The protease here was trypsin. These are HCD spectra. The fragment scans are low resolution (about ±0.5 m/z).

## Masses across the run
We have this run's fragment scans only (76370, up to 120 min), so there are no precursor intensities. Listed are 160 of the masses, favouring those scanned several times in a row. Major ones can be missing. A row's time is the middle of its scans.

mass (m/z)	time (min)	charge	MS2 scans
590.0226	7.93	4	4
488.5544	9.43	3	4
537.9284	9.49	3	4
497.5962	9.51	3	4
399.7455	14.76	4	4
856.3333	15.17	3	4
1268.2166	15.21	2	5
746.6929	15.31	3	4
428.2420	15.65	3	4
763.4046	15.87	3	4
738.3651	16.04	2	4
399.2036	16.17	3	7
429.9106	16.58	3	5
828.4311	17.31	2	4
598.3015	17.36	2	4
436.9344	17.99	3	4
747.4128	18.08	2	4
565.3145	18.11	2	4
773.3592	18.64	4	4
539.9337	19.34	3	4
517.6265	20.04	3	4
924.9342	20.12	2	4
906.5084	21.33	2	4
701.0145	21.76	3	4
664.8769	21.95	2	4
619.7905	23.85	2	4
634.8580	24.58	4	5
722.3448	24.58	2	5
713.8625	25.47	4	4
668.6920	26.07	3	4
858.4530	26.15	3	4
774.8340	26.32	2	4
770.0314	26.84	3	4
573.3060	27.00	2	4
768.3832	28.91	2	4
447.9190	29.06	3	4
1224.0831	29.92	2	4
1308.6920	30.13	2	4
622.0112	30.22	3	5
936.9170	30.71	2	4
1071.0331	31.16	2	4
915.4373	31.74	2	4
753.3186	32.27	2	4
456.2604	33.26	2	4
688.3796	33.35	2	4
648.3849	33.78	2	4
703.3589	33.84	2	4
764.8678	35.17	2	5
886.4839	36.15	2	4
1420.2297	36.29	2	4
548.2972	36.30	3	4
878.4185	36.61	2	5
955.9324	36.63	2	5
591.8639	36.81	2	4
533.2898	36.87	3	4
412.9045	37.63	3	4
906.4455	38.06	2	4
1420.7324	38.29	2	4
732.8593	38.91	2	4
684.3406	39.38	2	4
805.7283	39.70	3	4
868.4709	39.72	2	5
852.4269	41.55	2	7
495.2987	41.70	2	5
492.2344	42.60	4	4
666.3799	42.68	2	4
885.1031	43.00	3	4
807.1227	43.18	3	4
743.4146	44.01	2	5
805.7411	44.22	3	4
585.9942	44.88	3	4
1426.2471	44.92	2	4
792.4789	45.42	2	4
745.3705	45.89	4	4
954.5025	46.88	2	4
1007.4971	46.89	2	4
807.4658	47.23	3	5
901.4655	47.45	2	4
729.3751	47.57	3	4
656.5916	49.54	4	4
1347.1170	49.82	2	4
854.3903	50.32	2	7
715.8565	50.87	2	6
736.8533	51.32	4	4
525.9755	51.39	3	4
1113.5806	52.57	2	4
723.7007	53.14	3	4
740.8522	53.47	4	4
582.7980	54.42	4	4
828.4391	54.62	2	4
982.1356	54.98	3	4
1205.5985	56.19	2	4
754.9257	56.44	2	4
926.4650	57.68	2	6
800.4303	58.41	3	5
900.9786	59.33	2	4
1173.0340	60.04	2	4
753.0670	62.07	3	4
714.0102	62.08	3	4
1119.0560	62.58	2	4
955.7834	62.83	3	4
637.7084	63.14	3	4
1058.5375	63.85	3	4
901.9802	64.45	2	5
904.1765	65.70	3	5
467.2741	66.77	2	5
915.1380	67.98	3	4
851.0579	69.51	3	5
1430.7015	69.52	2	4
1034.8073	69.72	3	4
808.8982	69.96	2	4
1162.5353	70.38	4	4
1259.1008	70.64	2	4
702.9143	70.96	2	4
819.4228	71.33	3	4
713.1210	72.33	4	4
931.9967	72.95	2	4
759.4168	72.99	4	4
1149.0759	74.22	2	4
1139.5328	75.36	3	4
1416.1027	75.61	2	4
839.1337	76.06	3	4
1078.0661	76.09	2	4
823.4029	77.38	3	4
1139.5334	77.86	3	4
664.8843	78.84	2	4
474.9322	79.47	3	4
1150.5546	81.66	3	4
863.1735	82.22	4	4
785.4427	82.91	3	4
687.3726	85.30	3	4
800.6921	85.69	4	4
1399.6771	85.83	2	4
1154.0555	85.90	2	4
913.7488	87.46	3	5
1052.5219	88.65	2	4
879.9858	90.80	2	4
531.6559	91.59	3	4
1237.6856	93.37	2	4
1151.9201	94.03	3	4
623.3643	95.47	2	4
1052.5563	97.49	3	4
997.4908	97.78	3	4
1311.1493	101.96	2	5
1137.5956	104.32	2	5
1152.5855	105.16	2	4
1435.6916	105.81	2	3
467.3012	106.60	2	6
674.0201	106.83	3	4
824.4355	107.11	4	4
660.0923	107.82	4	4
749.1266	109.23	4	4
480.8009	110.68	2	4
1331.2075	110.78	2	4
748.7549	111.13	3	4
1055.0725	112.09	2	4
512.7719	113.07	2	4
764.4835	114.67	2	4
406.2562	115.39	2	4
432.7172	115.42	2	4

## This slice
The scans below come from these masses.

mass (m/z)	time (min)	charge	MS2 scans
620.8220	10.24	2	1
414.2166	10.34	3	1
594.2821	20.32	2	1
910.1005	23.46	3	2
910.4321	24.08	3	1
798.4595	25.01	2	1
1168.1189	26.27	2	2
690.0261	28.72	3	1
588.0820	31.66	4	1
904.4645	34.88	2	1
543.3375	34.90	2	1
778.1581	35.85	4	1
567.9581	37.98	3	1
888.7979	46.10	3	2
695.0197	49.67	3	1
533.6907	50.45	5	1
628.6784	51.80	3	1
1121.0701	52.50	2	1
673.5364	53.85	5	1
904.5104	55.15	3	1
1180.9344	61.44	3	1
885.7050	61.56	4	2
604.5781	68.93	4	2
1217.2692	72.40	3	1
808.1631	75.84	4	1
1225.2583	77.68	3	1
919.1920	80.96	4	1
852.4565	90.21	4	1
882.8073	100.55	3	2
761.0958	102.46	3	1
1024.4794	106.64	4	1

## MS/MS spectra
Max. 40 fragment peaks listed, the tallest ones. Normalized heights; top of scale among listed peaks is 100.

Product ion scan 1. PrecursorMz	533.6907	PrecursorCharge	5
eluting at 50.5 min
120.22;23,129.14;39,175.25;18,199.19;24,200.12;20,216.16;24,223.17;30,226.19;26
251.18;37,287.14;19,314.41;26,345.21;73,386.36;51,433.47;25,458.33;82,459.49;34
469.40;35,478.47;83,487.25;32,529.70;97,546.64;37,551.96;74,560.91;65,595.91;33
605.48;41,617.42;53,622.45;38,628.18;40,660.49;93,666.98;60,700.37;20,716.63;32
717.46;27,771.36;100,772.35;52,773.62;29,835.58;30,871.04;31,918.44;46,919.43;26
Leading candidate: LLHQHGISSFLVTNAQFPEEIRK [highly likely]
Peak identities:
- 120.22: imm. F
- 129.14: y1-18
- 199.19: a2
- 386.36: y6^2
- 487.25: b9^2
- 560.91: b10^2
- 617.42: b11^2
- 660.49: y17^3
- 666.98: y11^2 or b12^2
- 716.63: y12^2
- 771.36: y6
- 772.35: y6+i
- 918.44: y7
- 919.43: y7+i

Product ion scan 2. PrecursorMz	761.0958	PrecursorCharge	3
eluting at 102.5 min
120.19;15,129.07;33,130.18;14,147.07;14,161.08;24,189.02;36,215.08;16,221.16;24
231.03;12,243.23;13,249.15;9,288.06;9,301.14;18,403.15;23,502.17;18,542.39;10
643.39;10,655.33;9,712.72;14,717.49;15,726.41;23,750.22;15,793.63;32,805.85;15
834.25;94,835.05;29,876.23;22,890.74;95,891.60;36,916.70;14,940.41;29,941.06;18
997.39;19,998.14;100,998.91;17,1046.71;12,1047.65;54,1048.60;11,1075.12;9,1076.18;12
Leading candidate: GMVDVIGWRLDDVVALIKGPK [almost certain]
Peak identities:
- 129.07: y1-18
- 147.07: y1
- 161.08: a2
- 189.02: b2
- 215.08: y4^2
- 288.06: b3
- 301.14: y3
- 403.15: b4
- 502.17: b5
- 542.39: y5
- 655.33: y6
- 712.72: y13^2 or b20^3
- 726.41: y7
- 805.85: y14^2 or b15-17^2
- 834.25: y15^2
- 890.74: y16^2
- 940.41: y17^2
- 997.39: y18^2 or b9-17

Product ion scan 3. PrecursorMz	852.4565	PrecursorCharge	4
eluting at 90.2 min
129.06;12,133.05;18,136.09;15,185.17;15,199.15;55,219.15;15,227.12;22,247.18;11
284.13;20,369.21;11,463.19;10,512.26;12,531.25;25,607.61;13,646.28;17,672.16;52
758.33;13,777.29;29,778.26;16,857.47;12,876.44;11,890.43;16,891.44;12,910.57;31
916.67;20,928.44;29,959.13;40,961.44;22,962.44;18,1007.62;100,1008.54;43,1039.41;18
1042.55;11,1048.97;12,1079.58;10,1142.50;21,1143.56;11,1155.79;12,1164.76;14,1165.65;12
Leading candidate: LALTEQGYYLQLPPPPEDLLKQHLSVMGQK [highly likely]
Peak identities:
- 129.06: y1-18
- 136.09: imm. Y
- 185.17: b2
- 463.19: y4
- 607.61: y16^3
- 672.16: y18^3
- 876.44: b8
- 910.57: y16^2
- 959.13: y17^2
- 1007.62: y18^2
- 1039.41: b9
- 1155.79: y10

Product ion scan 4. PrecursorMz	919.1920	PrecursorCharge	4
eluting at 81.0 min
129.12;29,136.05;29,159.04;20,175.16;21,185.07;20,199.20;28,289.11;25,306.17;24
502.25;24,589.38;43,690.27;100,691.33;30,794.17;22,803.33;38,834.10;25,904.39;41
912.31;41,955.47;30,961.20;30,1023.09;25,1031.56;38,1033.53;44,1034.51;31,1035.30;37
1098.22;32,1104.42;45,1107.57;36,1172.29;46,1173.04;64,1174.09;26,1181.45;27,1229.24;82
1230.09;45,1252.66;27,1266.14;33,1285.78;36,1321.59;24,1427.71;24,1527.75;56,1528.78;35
Leading candidate: AKGGGDETFVQGRYEGFGPN[Deamidated]GSMIIAETLTSNVNR [more likely than not]; or AKGGGDETFVQ[Deamidated]GRYEGFGPNGSMIIAETLTSNVNR [less likely]
The doubt is over which residue is modified.
Peak identities for the first candidate:
- 129.12: b3^2
- 136.05: imm. Y
- 175.16: y1
- 289.11: y2
- 502.25: y4
- 589.38: y5
- 690.27: y6
- 691.33: y6+i
- 803.33: y7
- 904.39: y8
- 1033.53: y9
- 1034.51: y9+i
- 1035.30: b20^2
- 1104.42: y10 or y21^2
- 1172.29: b23^2
- 1229.24: b24^2
- 1285.78: b25^2
- 1321.59: b26^2

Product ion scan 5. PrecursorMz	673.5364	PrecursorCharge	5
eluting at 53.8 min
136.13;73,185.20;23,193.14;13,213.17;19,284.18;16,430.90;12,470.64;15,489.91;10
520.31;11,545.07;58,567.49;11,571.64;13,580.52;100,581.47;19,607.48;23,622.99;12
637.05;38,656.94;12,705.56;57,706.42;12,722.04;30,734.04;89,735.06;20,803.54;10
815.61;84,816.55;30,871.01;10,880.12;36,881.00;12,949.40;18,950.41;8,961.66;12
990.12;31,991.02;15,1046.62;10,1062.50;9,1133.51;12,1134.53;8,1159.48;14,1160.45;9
Leading candidate: IAGHHSQEIDAILGYEYGPVAVHRDDMITR [almost certain]
Peak identities:
- 136.13: imm. Y
- 185.20: b2
- 430.90: b8^2
- 520.31: y4
- 545.07: b10^2
- 580.52: b11^2
- 607.48: y10^2
- 637.05: b12^2
- 656.94: y11^2
- 705.56: y12^2
- 722.04: b14^2
- 734.04: y13^2
- 803.54: b15^2
- 815.61: y14^2
- 871.01: y15-18^2
- 880.12: y15^2
- 949.40: b17^2
- 961.66: y16^2
- 990.12: y17^2
- 1046.62: y18^2
- 1159.48: b11
- 1160.45: b11+i

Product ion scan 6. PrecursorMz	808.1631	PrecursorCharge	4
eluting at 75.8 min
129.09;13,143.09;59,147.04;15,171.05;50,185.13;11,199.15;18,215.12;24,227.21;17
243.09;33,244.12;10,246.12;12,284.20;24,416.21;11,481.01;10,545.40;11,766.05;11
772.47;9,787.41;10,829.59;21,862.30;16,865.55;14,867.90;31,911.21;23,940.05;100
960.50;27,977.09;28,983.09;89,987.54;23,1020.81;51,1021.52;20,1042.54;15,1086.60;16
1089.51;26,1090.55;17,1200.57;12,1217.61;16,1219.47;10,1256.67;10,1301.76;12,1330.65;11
Leading candidate: AVIESENSAERDQ[Deamidated]LLENLQEGMEVKGIVK [less likely]; or AVIESEN[Deamidated]SAERDQLLENLQEGMEVKGIVK [less likely]; or AVIESENSAER[Deamidated]DQLLENLQEGMEVKGIVK [less likely]; or AVIESENSAERDQLLEN[Deamidated]LQEGMEVKGIVK [less likely]
The doubt is over which residue is modified.
Peak identities for the first candidate:
- 129.09: y1-18
- 143.09: a2
- 147.04: y1
- 171.05: b2
- 246.12: y2
- 284.20: b3
- 416.21: y4
- 481.01: y9^2
- 545.40: y10^2
- 772.47: y7
- 787.41: y14^2
- 867.90: y23^3
- 940.05: y25^3
- 960.50: y9
- 983.09: y26^3
- 1020.81: y27^3
- 1089.51: y10
- 1090.55: y10+i
- 1200.57: y21^2 or y11-17
- 1217.61: y11
- 1330.65: y12

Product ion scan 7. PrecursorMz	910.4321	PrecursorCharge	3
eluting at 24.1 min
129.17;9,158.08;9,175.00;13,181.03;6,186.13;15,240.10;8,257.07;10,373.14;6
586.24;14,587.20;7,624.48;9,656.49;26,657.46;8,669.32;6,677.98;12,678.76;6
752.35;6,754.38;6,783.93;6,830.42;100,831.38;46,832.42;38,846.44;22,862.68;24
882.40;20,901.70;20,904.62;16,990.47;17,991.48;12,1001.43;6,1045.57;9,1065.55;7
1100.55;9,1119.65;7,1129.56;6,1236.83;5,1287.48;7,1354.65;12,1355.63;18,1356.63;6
Leading candidate: NAASQQDAVTEGAMPAATGKDQ[Deamidated]PPSTGK [about even]; or NAASQQDAVTEGAMPAATGKDQPPSTGK with an M+1 precursor [less likely]
Either deamidation, or the instrument picked a heavier isotope.
Peak identities for the first candidate:
- 129.17: b3^2 or y1-18
- 158.08: a2
- 186.13: b2 or y2-18
- 240.10: b3-17
- 257.07: b3
- 586.24: y6
- 587.20: y6+i
- 669.32: y14-18^2
- 830.42: y8
- 831.38: y8+i
- 904.62: prec-18^3
- 1065.55: y22^2
- 1129.56: y23^2
- 1355.63: y14

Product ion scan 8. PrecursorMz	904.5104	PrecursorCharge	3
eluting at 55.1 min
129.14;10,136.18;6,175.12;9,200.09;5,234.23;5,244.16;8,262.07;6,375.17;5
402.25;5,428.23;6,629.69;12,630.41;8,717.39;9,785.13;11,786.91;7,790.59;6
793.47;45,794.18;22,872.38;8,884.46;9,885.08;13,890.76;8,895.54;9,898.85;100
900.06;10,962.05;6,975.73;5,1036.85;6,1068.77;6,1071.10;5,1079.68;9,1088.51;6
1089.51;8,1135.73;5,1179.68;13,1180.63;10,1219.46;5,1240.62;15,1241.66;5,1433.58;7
Leading candidate: unknown

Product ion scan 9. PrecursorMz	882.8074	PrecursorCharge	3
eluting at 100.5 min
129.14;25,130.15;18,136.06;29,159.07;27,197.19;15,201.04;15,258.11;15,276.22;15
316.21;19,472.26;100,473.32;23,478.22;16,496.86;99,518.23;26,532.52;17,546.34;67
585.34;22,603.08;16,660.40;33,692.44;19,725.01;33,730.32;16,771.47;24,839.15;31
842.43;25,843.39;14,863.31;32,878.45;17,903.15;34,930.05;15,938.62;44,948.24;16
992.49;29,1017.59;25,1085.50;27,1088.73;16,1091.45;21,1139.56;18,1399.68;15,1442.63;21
Leading candidate: RAIHTLWNVLDELDQAWLPVEK [almost certain]
Peak identities:
- 129.14: a1 or y1-18
- 159.07: imm. W
- 258.11: y2-18
- 276.22: y2
- 472.26: y4
- 473.32: y4+i
- 478.22: b4
- 496.86: b8^2
- 546.34: b9^2
- 585.34: y5
- 603.08: b10^2
- 660.40: b11^2
- 692.44: b6
- 725.01: b12^2
- 771.47: y6
- 839.15: b14^2
- 842.43: y7
- 843.39: y7+i
- 878.45: b7
- 903.15: b15^2
- 938.62: b16^2
- 992.49: b8
- 1085.50: y9
- 1091.45: b9
- 1442.63: y12

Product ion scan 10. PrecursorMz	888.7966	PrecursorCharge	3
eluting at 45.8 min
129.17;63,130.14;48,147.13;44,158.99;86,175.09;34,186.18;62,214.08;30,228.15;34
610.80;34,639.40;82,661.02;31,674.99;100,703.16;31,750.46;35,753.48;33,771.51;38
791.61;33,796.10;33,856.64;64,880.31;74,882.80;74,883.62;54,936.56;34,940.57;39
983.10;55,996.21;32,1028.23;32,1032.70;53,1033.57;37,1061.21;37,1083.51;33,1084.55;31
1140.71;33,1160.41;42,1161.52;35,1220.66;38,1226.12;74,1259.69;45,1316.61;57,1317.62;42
Leading candidate: IRLAGEGEAGEHGAPAGDLYVQVQVK [highly likely]
Peak identities:
- 129.17: y1-18
- 147.13: y1
- 228.15: y2-18 or b4^2
- 610.80: b12^2 or y11^2
- 639.40: b13^2
- 674.99: b14^2
- 791.61: y15^2
- 882.80: prec-18^3
- 983.10: b20^2
- 1032.70: b21^2
- 1083.51: b11
- 1220.66: b12
- 1259.69: b25^2
- 1316.61: y12
- 1317.62: y12+i

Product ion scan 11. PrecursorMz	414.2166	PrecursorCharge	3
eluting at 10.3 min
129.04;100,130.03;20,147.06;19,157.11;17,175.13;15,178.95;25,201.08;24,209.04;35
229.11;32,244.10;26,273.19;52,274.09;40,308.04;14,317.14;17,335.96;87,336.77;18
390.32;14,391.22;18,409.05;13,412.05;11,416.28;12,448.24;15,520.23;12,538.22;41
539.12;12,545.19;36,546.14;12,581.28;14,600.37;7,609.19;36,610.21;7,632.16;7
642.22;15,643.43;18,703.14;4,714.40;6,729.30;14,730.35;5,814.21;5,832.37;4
Leading candidate: HAVTEASPMVKA [almost certain]
Peak identities:
- 201.08: y2-17
- 209.04: b2
- 273.19: y5^2
- 308.04: b3
- 317.14: y3
- 391.22: b4-18
- 409.05: b4
- 448.24: y4
- 520.23: b5-18
- 538.22: b5
- 539.12: b5+i
- 545.19: y5
- 546.14: y5+i
- 609.19: b6
- 610.21: b6+i
- 632.16: y6
- 832.37: y8

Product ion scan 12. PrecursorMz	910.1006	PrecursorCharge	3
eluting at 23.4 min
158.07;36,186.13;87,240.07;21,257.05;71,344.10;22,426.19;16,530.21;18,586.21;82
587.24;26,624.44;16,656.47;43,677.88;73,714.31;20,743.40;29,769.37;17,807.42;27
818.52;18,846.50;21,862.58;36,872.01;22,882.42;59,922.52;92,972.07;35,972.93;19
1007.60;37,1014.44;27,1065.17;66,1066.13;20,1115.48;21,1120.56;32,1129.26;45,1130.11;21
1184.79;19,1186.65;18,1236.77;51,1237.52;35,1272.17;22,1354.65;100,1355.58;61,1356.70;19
Leading candidate: NAASQQDAVTEGAMPAATGKDQPPSTGK [almost certain]
Peak identities:
- 158.07: a2
- 186.13: b2 or y2-18
- 240.07: b3-17
- 257.05: b3
- 344.10: b4
- 586.21: y6
- 587.24: y6+i
- 677.88: y14^2
- 714.31: y7
- 743.40: y15^2
- 807.42: b17^2 or y17^2
- 872.01: y18^2
- 922.52: y19^2
- 972.07: y20^2
- 1007.60: y21^2
- 1014.44: y10
- 1065.17: y22^2
- 1115.48: y11 or b11
- 1120.56: b23^2
- 1129.26: y23^2
- 1186.65: y12
- 1236.77: y25^2
- 1272.17: y26^2
- 1354.65: y14
- 1355.58: y14+i

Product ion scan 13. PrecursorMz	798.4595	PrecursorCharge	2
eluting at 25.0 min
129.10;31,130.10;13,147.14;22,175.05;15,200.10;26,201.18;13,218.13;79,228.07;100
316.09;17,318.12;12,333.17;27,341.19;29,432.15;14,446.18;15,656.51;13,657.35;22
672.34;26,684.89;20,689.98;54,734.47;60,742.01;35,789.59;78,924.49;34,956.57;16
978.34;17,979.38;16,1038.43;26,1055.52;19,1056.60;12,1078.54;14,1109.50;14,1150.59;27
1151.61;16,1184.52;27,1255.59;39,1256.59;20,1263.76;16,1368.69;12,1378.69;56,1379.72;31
Leading candidate: INIAEVRKPELDAK [almost certain]
Peak identities:
- 129.10: y1-18
- 147.14: y1
- 200.10: a2 or y2-18
- 218.13: y2
- 228.07: b2
- 316.09: y3-17
- 333.17: y3
- 341.19: b3
- 446.18: y4
- 672.34: y6
- 684.89: y12^2
- 689.98: b12^2
- 742.01: y13^2
- 789.59: prec-18^2
- 924.49: b8
- 956.57: y8
- 1055.52: y9
- 1056.60: y9+i
- 1150.59: b10
- 1151.61: b10+i
- 1184.52: y10
- 1255.59: y11
- 1256.59: y11+i
- 1263.76: b11
- 1368.69: y12
- 1378.69: b12
- 1379.72: b12+i

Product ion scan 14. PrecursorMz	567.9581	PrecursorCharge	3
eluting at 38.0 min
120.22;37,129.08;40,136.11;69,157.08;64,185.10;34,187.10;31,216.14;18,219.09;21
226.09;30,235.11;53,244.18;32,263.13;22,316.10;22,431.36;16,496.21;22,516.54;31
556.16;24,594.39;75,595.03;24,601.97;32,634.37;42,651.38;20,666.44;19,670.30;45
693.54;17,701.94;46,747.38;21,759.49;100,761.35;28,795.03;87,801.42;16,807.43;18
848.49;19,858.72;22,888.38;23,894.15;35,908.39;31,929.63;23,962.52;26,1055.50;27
Leading candidate: LADAEFFFNTDRKK [almost certain]
Peak identities:
- 120.22: imm. F
- 129.08: y1-18
- 157.08: a2
- 185.10: b2
- 216.14: y3^2
- 431.36: y3
- 601.97: y9^2
- 666.44: y10^2
- 701.94: y11^2
- 759.49: y12^2
- 761.35: y6
- 795.03: y13^2
- 908.39: y7
- 1055.50: y8 or b9

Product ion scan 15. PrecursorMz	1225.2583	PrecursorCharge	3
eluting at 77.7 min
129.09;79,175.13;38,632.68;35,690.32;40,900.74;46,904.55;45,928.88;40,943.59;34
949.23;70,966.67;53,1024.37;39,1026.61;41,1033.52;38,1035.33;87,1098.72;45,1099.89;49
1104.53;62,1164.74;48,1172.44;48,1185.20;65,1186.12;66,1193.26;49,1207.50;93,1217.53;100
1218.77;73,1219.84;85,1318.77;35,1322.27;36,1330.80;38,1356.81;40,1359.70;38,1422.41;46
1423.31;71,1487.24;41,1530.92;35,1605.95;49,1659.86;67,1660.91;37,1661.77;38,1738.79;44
Leading candidate: AKGGGDETFVQGRYEGFGPN[Deamidated]GSMIIAETLTSNVNR [highly likely]
Peak identities:
- 129.09: b3^2
- 175.13: y1
- 690.32: y6
- 900.74: b17^2
- 904.55: y8
- 928.88: b18^2
- 1033.52: y9
- 1035.33: b20^2
- 1104.53: y10
- 1172.44: b23^2
- 1186.12: y22^2
- 1217.53: y11
- 1330.80: y12
- 1356.81: y25^2
- 1605.95: y15

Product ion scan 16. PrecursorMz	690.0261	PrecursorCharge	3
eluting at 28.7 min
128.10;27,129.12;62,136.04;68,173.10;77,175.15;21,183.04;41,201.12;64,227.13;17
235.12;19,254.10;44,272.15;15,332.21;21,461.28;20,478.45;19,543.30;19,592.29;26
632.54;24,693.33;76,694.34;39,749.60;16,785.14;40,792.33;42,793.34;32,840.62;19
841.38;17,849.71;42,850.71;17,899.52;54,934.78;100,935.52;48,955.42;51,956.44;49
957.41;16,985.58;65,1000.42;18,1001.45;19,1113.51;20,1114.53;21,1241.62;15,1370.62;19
Leading candidate: VTAVEAKEDGIYVTMEGKK [almost certain]
Peak identities:
- 129.12: y1-18
- 136.04: imm. Y
- 173.10: a2
- 183.04: b2-18
- 201.12: b2
- 254.10: b3-18
- 272.15: b3
- 332.21: y3
- 461.28: y4
- 478.45: y8^2
- 543.30: a6
- 592.29: y5
- 693.33: y6
- 694.34: y6+i
- 749.60: y13^2
- 785.14: y14^2
- 792.33: y7
- 840.62: y15-18^2
- 849.71: y15^2
- 934.78: y17^2
- 955.42: y8
- 1000.42: b10
- 1113.51: b11

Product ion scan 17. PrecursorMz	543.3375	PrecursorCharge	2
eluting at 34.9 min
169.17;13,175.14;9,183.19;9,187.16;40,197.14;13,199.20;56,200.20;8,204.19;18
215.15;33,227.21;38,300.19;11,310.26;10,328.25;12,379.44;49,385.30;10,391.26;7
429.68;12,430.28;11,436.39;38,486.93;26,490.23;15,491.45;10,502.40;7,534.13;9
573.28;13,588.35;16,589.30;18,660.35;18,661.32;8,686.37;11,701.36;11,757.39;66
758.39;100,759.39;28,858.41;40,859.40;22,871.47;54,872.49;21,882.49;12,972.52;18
Leading candidate: LTLGLLRDGK [almost certain]
Peak identities:
- 187.16: a2
- 197.14: b2-18
- 204.19: y2
- 215.15: b2
- 300.19: a3
- 310.26: b3-18
- 328.25: b3
- 385.30: b4
- 436.39: y8^2
- 486.93: y9^2
- 534.13: prec-18^2
- 588.35: y5
- 701.36: y6
- 758.39: y7
- 759.39: y7+i
- 871.47: y8
- 872.49: y8+i
- 882.49: b8
- 972.52: y9

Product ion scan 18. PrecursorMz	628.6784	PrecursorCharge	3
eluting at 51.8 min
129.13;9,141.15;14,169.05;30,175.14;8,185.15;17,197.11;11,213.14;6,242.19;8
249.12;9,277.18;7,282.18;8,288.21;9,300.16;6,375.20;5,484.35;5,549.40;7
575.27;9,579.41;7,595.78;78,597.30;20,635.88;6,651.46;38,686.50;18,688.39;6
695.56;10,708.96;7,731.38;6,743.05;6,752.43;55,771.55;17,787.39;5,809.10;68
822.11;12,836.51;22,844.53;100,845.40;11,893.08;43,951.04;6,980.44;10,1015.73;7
Leading candidate: VPALSDNRTLEIAEISR [almost certain]
Peak identities:
- 169.05: a2
- 175.14: y1
- 197.11: b2
- 288.21: y5^2
- 375.20: y3
- 575.27: y5
- 595.78: y16^3
- 651.46: y11^2
- 688.39: y6
- 708.96: y12^2
- 752.43: y13^2
- 809.10: y14^2
- 844.53: y15^2
- 893.08: y16^2

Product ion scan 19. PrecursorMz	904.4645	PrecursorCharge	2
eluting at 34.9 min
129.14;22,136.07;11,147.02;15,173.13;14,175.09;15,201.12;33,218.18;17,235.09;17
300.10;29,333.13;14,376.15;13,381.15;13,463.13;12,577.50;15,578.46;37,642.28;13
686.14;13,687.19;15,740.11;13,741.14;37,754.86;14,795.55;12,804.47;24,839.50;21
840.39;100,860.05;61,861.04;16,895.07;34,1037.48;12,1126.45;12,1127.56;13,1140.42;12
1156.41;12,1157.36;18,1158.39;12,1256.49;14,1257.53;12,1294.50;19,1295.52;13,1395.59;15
Leading candidate: TVVLTGSLSQMSRDDAK [almost certain]
Peak identities:
- 129.14: y1-18
- 147.02: y1
- 173.13: a2
- 201.12: b2
- 218.18: y2
- 300.10: b3
- 333.13: y3
- 754.86: y14^2
- 804.47: y15^2
- 840.39: b9-18
- 895.07: prec-18^2
- 1037.48: y9
- 1294.50: y12
- 1295.52: y12+i
- 1395.59: y13

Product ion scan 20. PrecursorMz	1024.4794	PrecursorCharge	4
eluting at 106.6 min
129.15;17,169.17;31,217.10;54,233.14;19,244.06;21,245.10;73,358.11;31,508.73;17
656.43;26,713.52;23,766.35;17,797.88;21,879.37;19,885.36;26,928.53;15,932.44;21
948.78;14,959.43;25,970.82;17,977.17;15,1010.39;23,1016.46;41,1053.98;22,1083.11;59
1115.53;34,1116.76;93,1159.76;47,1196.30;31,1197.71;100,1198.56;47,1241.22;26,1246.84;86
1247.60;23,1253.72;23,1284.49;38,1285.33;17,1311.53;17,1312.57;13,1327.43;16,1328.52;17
Leading candidate: IMLFNETSDDFEFN[Deamidated]ADRYLFAENPVVHLDTATSGSK [about even]; or IMLFNETSDDFEFNADRYLFAEN[Deamidated]PVVHLDTATSGSK [less likely]; or IMLFN[Deamidated]ETSDDFEFNADRYLFAENPVVHLDTATSGSK [less likely]
The doubt is over which residue is modified.
Peak identities for the first candidate:
- 129.15: y1-18
- 217.10: a2
- 245.10: b2
- 358.11: b3
- 508.73: y10^2
- 656.43: y13^2
- 713.52: y14^2
- 766.35: y8
- 797.88: y22^3
- 879.37: y9
- 885.36: y24^3
- 977.17: y26^3
- 1016.46: y10
- 1053.98: y28^3
- 1083.11: y29^3
- 1115.53: y11
- 1116.76: y30^3
- 1159.76: y31^3
- 1196.30: y22^2
- 1197.71: y32^3
- 1246.84: y33^3
- 1253.72: y23^2
- 1284.49: y34^3
- 1311.53: y13
- 1312.57: y13+i
- 1327.43: y24^2

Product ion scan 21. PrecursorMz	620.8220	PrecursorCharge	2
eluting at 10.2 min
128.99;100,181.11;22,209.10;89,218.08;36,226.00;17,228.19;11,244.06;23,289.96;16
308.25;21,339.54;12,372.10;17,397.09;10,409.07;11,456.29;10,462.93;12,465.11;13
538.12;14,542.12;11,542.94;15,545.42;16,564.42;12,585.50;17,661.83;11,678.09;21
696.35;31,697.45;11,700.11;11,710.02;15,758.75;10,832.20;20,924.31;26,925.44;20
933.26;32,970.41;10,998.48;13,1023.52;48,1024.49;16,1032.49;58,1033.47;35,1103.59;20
The same neutral mass as scan 11, in a different charge state and at about the same time. Shared peaks include that scan's b2, b3, b4, b5, y5 and y8.
Leading candidate: HAVTEASPMVKA [almost certain]
Peak identities:
- 181.11: a2
- 209.10: b2
- 218.08: y2
- 289.96: b3-18
- 308.25: b3
- 409.07: b4
- 462.93: b9^2
- 538.12: b5
- 545.42: y5
- 696.35: b7
- 697.45: b7+i
- 832.20: y8
- 924.31: b9
- 933.26: y9
- 1023.52: b10
- 1024.49: b10+i
- 1032.49: y10
- 1033.47: y10+i
- 1103.59: y11

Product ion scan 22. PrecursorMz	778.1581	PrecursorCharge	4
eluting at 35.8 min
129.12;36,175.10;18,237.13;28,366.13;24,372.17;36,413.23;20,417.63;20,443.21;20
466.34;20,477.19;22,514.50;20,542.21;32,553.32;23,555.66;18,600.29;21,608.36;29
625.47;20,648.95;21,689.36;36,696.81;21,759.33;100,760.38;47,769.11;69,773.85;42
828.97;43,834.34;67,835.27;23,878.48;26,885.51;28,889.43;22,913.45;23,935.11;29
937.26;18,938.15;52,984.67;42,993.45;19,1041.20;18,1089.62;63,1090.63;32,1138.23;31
Leading candidate: YAHAGGYNPPIVVIHGNQVKDLPDSYKR with an M+1 precursor [almost certain]
Peak identities:
- 175.10: y1
- 372.17: b3
- 417.63: b8^2
- 443.21: b4
- 466.34: y3
- 553.32: y4
- 759.33: y20^3
- 828.97: y14^2
- 834.34: b8
- 835.27: b8+i
- 878.48: y7
- 885.51: y15^2
- 913.45: b9-18 or y25^3
- 935.11: y16^2
- 984.67: y17^2
- 993.45: y8
- 1041.20: y18^2
- 1089.62: y19^2
- 1138.23: y20^2

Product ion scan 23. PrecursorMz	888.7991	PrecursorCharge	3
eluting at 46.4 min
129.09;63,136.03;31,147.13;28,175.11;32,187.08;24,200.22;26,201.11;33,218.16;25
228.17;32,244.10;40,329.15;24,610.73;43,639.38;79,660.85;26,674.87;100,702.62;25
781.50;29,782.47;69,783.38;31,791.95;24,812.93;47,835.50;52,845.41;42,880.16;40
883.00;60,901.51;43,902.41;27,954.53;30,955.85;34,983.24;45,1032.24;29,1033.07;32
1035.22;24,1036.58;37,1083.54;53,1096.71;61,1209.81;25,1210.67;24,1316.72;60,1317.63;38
The same precursor as scan 10. Shared peaks include that scan's b11, b13^2, b14^2, b20^2, b21^2, y1 and y12.
Leading candidate: IRLAGEGEAGEHGAPAGDLYVQVQVK [highly likely]
Peak identities:
- 129.09: y1-18
- 136.03: imm. Y
- 147.13: y1
- 610.73: b12^2 or y11^2
- 639.38: b13^2
- 674.87: b14^2
- 883.00: prec-18^3
- 901.51: b19^2
- 954.53: b10
- 983.24: b20^2
- 1032.24: b21^2
- 1083.54: b11
- 1096.71: b22^2
- 1209.81: b24^2
- 1316.72: y12
- 1317.63: y12+i

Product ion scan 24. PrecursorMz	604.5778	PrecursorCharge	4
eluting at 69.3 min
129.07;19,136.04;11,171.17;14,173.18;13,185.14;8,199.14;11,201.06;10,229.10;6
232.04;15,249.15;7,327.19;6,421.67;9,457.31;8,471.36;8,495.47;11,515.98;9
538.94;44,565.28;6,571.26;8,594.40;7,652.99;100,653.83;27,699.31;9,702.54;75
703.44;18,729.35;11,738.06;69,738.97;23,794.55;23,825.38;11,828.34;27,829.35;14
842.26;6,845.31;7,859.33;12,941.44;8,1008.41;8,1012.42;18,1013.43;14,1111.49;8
Leading candidate: unknown

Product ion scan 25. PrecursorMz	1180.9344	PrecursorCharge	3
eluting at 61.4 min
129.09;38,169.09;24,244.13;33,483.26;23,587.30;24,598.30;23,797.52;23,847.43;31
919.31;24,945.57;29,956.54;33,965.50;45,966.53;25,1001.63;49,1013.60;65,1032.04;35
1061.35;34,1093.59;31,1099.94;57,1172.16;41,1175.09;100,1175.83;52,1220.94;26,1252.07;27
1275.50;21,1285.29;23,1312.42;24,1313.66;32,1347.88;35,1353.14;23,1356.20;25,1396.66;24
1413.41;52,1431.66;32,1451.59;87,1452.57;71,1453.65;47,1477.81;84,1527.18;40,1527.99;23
Leading candidate: LMDKVEN[Deamidated]GNIILHTNRTLEEVTGDQMGVTGVR [less likely]; or LMDKVENGN[Deamidated]IILHTNRTLEEVTGDQMGVTGVR [less likely]; or LMDKVENGNIILHTN[Deamidated]RTLEEVTGDQMGVTGVR [less likely]
The doubt is over which residue is modified.
Peak identities for the first candidate:
- 587.30: b5
- 847.43: y8
- 945.57: y9-17
- 1032.04: y19^2
- 1061.35: y29^3
- 1099.94: y30^3
- 1175.09: prec-18^3
- 1347.88: b24^2
- 1356.20: y25^2
- 1413.41: y26^2
- 1477.81: y14 or y27^2
- 1527.18: y28^2

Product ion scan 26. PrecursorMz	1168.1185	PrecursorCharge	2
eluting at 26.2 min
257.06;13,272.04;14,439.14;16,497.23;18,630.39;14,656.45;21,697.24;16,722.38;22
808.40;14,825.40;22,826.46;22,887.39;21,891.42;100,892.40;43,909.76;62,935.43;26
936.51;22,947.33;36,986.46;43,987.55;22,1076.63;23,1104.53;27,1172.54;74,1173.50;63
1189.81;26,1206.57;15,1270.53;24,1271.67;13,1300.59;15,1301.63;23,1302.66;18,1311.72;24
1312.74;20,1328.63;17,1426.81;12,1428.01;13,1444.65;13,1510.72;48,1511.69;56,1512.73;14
Leading candidate: LQQQAQQPLQPQPQPQPQPR [highly likely]
Peak identities:
- 272.04: y2
- 497.23: y4
- 697.24: b6
- 722.38: y6
- 808.40: b7-17
- 825.40: b7
- 947.33: y8
- 1172.54: y10
- 1173.50: y10+i
- 1300.59: y11
- 1510.72: y13
- 1511.69: y13+i

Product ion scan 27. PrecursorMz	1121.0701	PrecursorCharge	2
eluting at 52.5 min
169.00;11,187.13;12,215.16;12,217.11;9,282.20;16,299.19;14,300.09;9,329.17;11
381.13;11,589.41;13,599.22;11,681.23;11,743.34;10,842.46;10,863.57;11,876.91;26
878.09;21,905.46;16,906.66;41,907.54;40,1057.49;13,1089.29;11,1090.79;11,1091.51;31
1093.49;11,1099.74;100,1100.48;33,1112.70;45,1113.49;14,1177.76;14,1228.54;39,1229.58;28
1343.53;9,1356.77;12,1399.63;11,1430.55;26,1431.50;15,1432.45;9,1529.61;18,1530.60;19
Leading candidate: TLNDAVEVK[Carbamyl]HADNTLTFGPR [less likely]
Peak identities:
- 187.13: a2
- 215.16: b2
- 329.17: y3 or b3
- 743.34: b7
- 842.46: b8
- 905.46: y8
- 1091.51: y10
- 1228.54: y11
- 1229.58: y11+i
- 1399.63: y12

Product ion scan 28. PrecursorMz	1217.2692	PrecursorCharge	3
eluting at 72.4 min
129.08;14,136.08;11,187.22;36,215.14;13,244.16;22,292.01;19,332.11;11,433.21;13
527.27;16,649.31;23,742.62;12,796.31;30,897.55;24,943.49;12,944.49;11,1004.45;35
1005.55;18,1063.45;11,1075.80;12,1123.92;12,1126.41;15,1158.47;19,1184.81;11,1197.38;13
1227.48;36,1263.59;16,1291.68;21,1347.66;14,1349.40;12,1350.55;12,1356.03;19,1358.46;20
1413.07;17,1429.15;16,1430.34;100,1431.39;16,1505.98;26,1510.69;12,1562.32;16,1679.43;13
Leading candidate: YQYALSVLEKPMDFTGNDTYN[Deamidated]LDRSKAPWPK with an M+1 precursor [more likely than not]; or YQYALSVLEKPMDFTGN[Deamidated]DTYNLDRSKAPWPK with an M+1 precursor [less likely]
Peak identities for the first candidate:
- 129.08: y1-18
- 136.08: imm. Y
- 244.16: y2
- 292.01: b2
- 527.27: y4
- 796.31: y7-17
- 1004.45: y26^3
- 1227.48: y21^2
- 1291.68: y22^2
- 1356.03: y23^2
- 1413.07: y24^2
- 1505.98: y26^2
- 1510.69: a13
- 1679.43: y29^2

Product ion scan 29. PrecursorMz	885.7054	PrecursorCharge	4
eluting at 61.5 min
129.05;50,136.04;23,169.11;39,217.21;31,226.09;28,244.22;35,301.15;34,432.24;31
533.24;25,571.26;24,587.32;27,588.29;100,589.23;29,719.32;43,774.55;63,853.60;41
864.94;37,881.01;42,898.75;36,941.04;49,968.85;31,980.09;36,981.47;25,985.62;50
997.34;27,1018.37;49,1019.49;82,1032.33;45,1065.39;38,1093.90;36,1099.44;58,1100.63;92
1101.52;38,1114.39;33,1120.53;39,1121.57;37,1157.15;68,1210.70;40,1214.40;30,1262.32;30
Leading candidate: LMDKVENGNIILHTNRTLEEVTGDQMGVTGVR [highly likely]
Peak identities:
- 217.21: a2
- 432.24: y4
- 571.26: y6-17
- 587.32: b5
- 588.29: y6
- 589.23: y6+i
- 719.32: y7
- 774.55: b20^3
- 898.75: b24^3
- 981.47: y18^2
- 1018.37: y28^3
- 1019.49: y10
- 1032.33: b18^2 or y19^2
- 1099.44: y30^3
- 1100.63: y20^2
- 1114.39: b10
- 1120.53: y11
- 1157.15: y21^2
- 1210.70: b21^2

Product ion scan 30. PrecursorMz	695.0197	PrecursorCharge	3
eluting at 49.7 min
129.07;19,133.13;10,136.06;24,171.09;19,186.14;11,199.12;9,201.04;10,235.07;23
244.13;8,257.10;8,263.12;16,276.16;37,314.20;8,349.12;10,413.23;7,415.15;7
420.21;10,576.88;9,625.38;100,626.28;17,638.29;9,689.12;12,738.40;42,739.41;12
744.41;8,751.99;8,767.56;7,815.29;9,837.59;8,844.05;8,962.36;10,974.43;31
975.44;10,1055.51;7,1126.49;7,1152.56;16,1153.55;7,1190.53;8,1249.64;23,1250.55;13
Leading candidate: VYGQASVGAPPMSVPHIDTR with an M+1 precursor [highly likely]
Peak identities:
- 136.06: imm. Y
- 235.07: a2
- 263.12: b2
- 276.16: y2
- 420.21: a4
- 576.88: y10^2
- 625.38: y11^2
- 738.40: y6
- 739.41: y6+i
- 744.41: b8-18
- 837.59: y7 or b17-18^2
- 1055.51: y9
- 1152.56: y10
- 1153.55: y10+i
- 1249.64: y11
- 1250.55: y11+i

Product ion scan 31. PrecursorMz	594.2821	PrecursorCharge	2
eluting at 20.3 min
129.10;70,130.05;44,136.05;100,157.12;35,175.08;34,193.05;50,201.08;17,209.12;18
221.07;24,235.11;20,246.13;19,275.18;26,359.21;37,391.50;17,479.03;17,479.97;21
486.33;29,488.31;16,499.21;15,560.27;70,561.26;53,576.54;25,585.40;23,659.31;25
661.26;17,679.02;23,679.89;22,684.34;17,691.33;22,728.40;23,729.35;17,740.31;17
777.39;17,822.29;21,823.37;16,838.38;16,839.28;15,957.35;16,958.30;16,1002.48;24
Leading candidate: unknown

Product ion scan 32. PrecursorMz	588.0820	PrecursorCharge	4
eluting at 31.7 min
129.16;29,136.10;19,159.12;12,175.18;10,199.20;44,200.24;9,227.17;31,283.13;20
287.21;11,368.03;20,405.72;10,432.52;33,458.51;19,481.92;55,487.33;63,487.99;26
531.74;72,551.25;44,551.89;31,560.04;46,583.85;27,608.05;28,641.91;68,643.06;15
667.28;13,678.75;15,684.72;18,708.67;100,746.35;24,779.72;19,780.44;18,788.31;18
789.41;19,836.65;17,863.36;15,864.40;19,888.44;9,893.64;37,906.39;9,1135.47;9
Leading candidate: LLAEHNLDASAIKGTGVGGRLTR [almost certain]
Peak identities:
- 175.18: y1
- 199.20: a2
- 227.17: b2
- 283.13: b5^2
- 368.03: y11^3
- 405.72: y12^3
- 458.51: y14^3
- 481.92: y15^3
- 487.33: y10^2
- 531.74: b16^3
- 551.25: y11^2
- 583.85: prec-18^4
- 608.05: y12^2
- 641.91: y19^3
- 684.72: y20^3
- 708.67: y21^3 or b14-18^2
- 746.35: y22^3
- 780.44: y16^2
- 836.65: y17^2
- 888.44: b8-18
- 893.64: y18^2
- 906.39: b8
- 1135.47: b11

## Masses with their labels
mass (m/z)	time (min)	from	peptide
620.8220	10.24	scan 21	HAVTEASPMVKA
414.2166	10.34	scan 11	HAVTEASPMVKA
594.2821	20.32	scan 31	not assigned
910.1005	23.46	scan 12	NAASQQDAVTEGAMPAATGKDQPPSTGK
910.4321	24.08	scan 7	NAASQQDAVTEGAMPAATGKDQ[Deamidated]PPSTGK (uncertain)
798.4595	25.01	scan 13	INIAEVRKPELDAK
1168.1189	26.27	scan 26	LQQQAQQPLQPQPQPQPQPR
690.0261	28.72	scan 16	VTAVEAKEDGIYVTMEGKK
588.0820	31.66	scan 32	LLAEHNLDASAIKGTGVGGRLTR
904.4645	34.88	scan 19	TVVLTGSLSQMSRDDAK
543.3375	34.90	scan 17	LTLGLLRDGK
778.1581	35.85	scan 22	YAHAGGYNPPIVVIHGNQVKDLPDSYKR with an M+1 precursor
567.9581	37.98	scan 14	LADAEFFFNTDRKK
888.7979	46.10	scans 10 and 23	IRLAGEGEAGEHGAPAGDLYVQVQVK
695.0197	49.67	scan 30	VYGQASVGAPPMSVPHIDTR with an M+1 precursor
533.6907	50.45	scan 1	LLHQHGISSFLVTNAQFPEEIRK
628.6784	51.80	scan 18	VPALSDNRTLEIAEISR
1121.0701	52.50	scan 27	TLNDAVEVK[Carbamyl]HADNTLTFGPR (only a guess)
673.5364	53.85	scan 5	IAGHHSQEIDAILGYEYGPVAVHRDDMITR
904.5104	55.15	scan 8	not assigned
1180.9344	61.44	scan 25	LMDKVEN[Deamidated]GNIILHTNRTLEEVTGDQMGVTGVR (only a guess)
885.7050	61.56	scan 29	LMDKVENGNIILHTNRTLEEVTGDQMGVTGVR
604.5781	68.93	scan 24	not assigned
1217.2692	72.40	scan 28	YQYALSVLEKPMDFTGNDTYN[Deamidated]LDRSKAPWPK with an M+1 precursor (uncertain)
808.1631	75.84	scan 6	AVIESENSAERDQ[Deamidated]LLENLQEGMEVKGIVK (site uncertain)
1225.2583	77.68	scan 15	AKGGGDETFVQGRYEGFGPN[Deamidated]GSMIIAETLTSNVNR
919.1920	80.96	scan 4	AKGGGDETFVQGRYEGFGPN[Deamidated]GSMIIAETLTSNVNR (uncertain)
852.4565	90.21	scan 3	LALTEQGYYLQLPPPPEDLLKQHLSVMGQK
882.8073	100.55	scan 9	RAIHTLWNVLDELDQAWLPVEK
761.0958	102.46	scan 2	GMVDVIGWRLDDVVALIKGPK
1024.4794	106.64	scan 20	IMLFNETSDDFEFN[Deamidated]ADRYLFAENPVVHLDTATSGSK (site uncertain)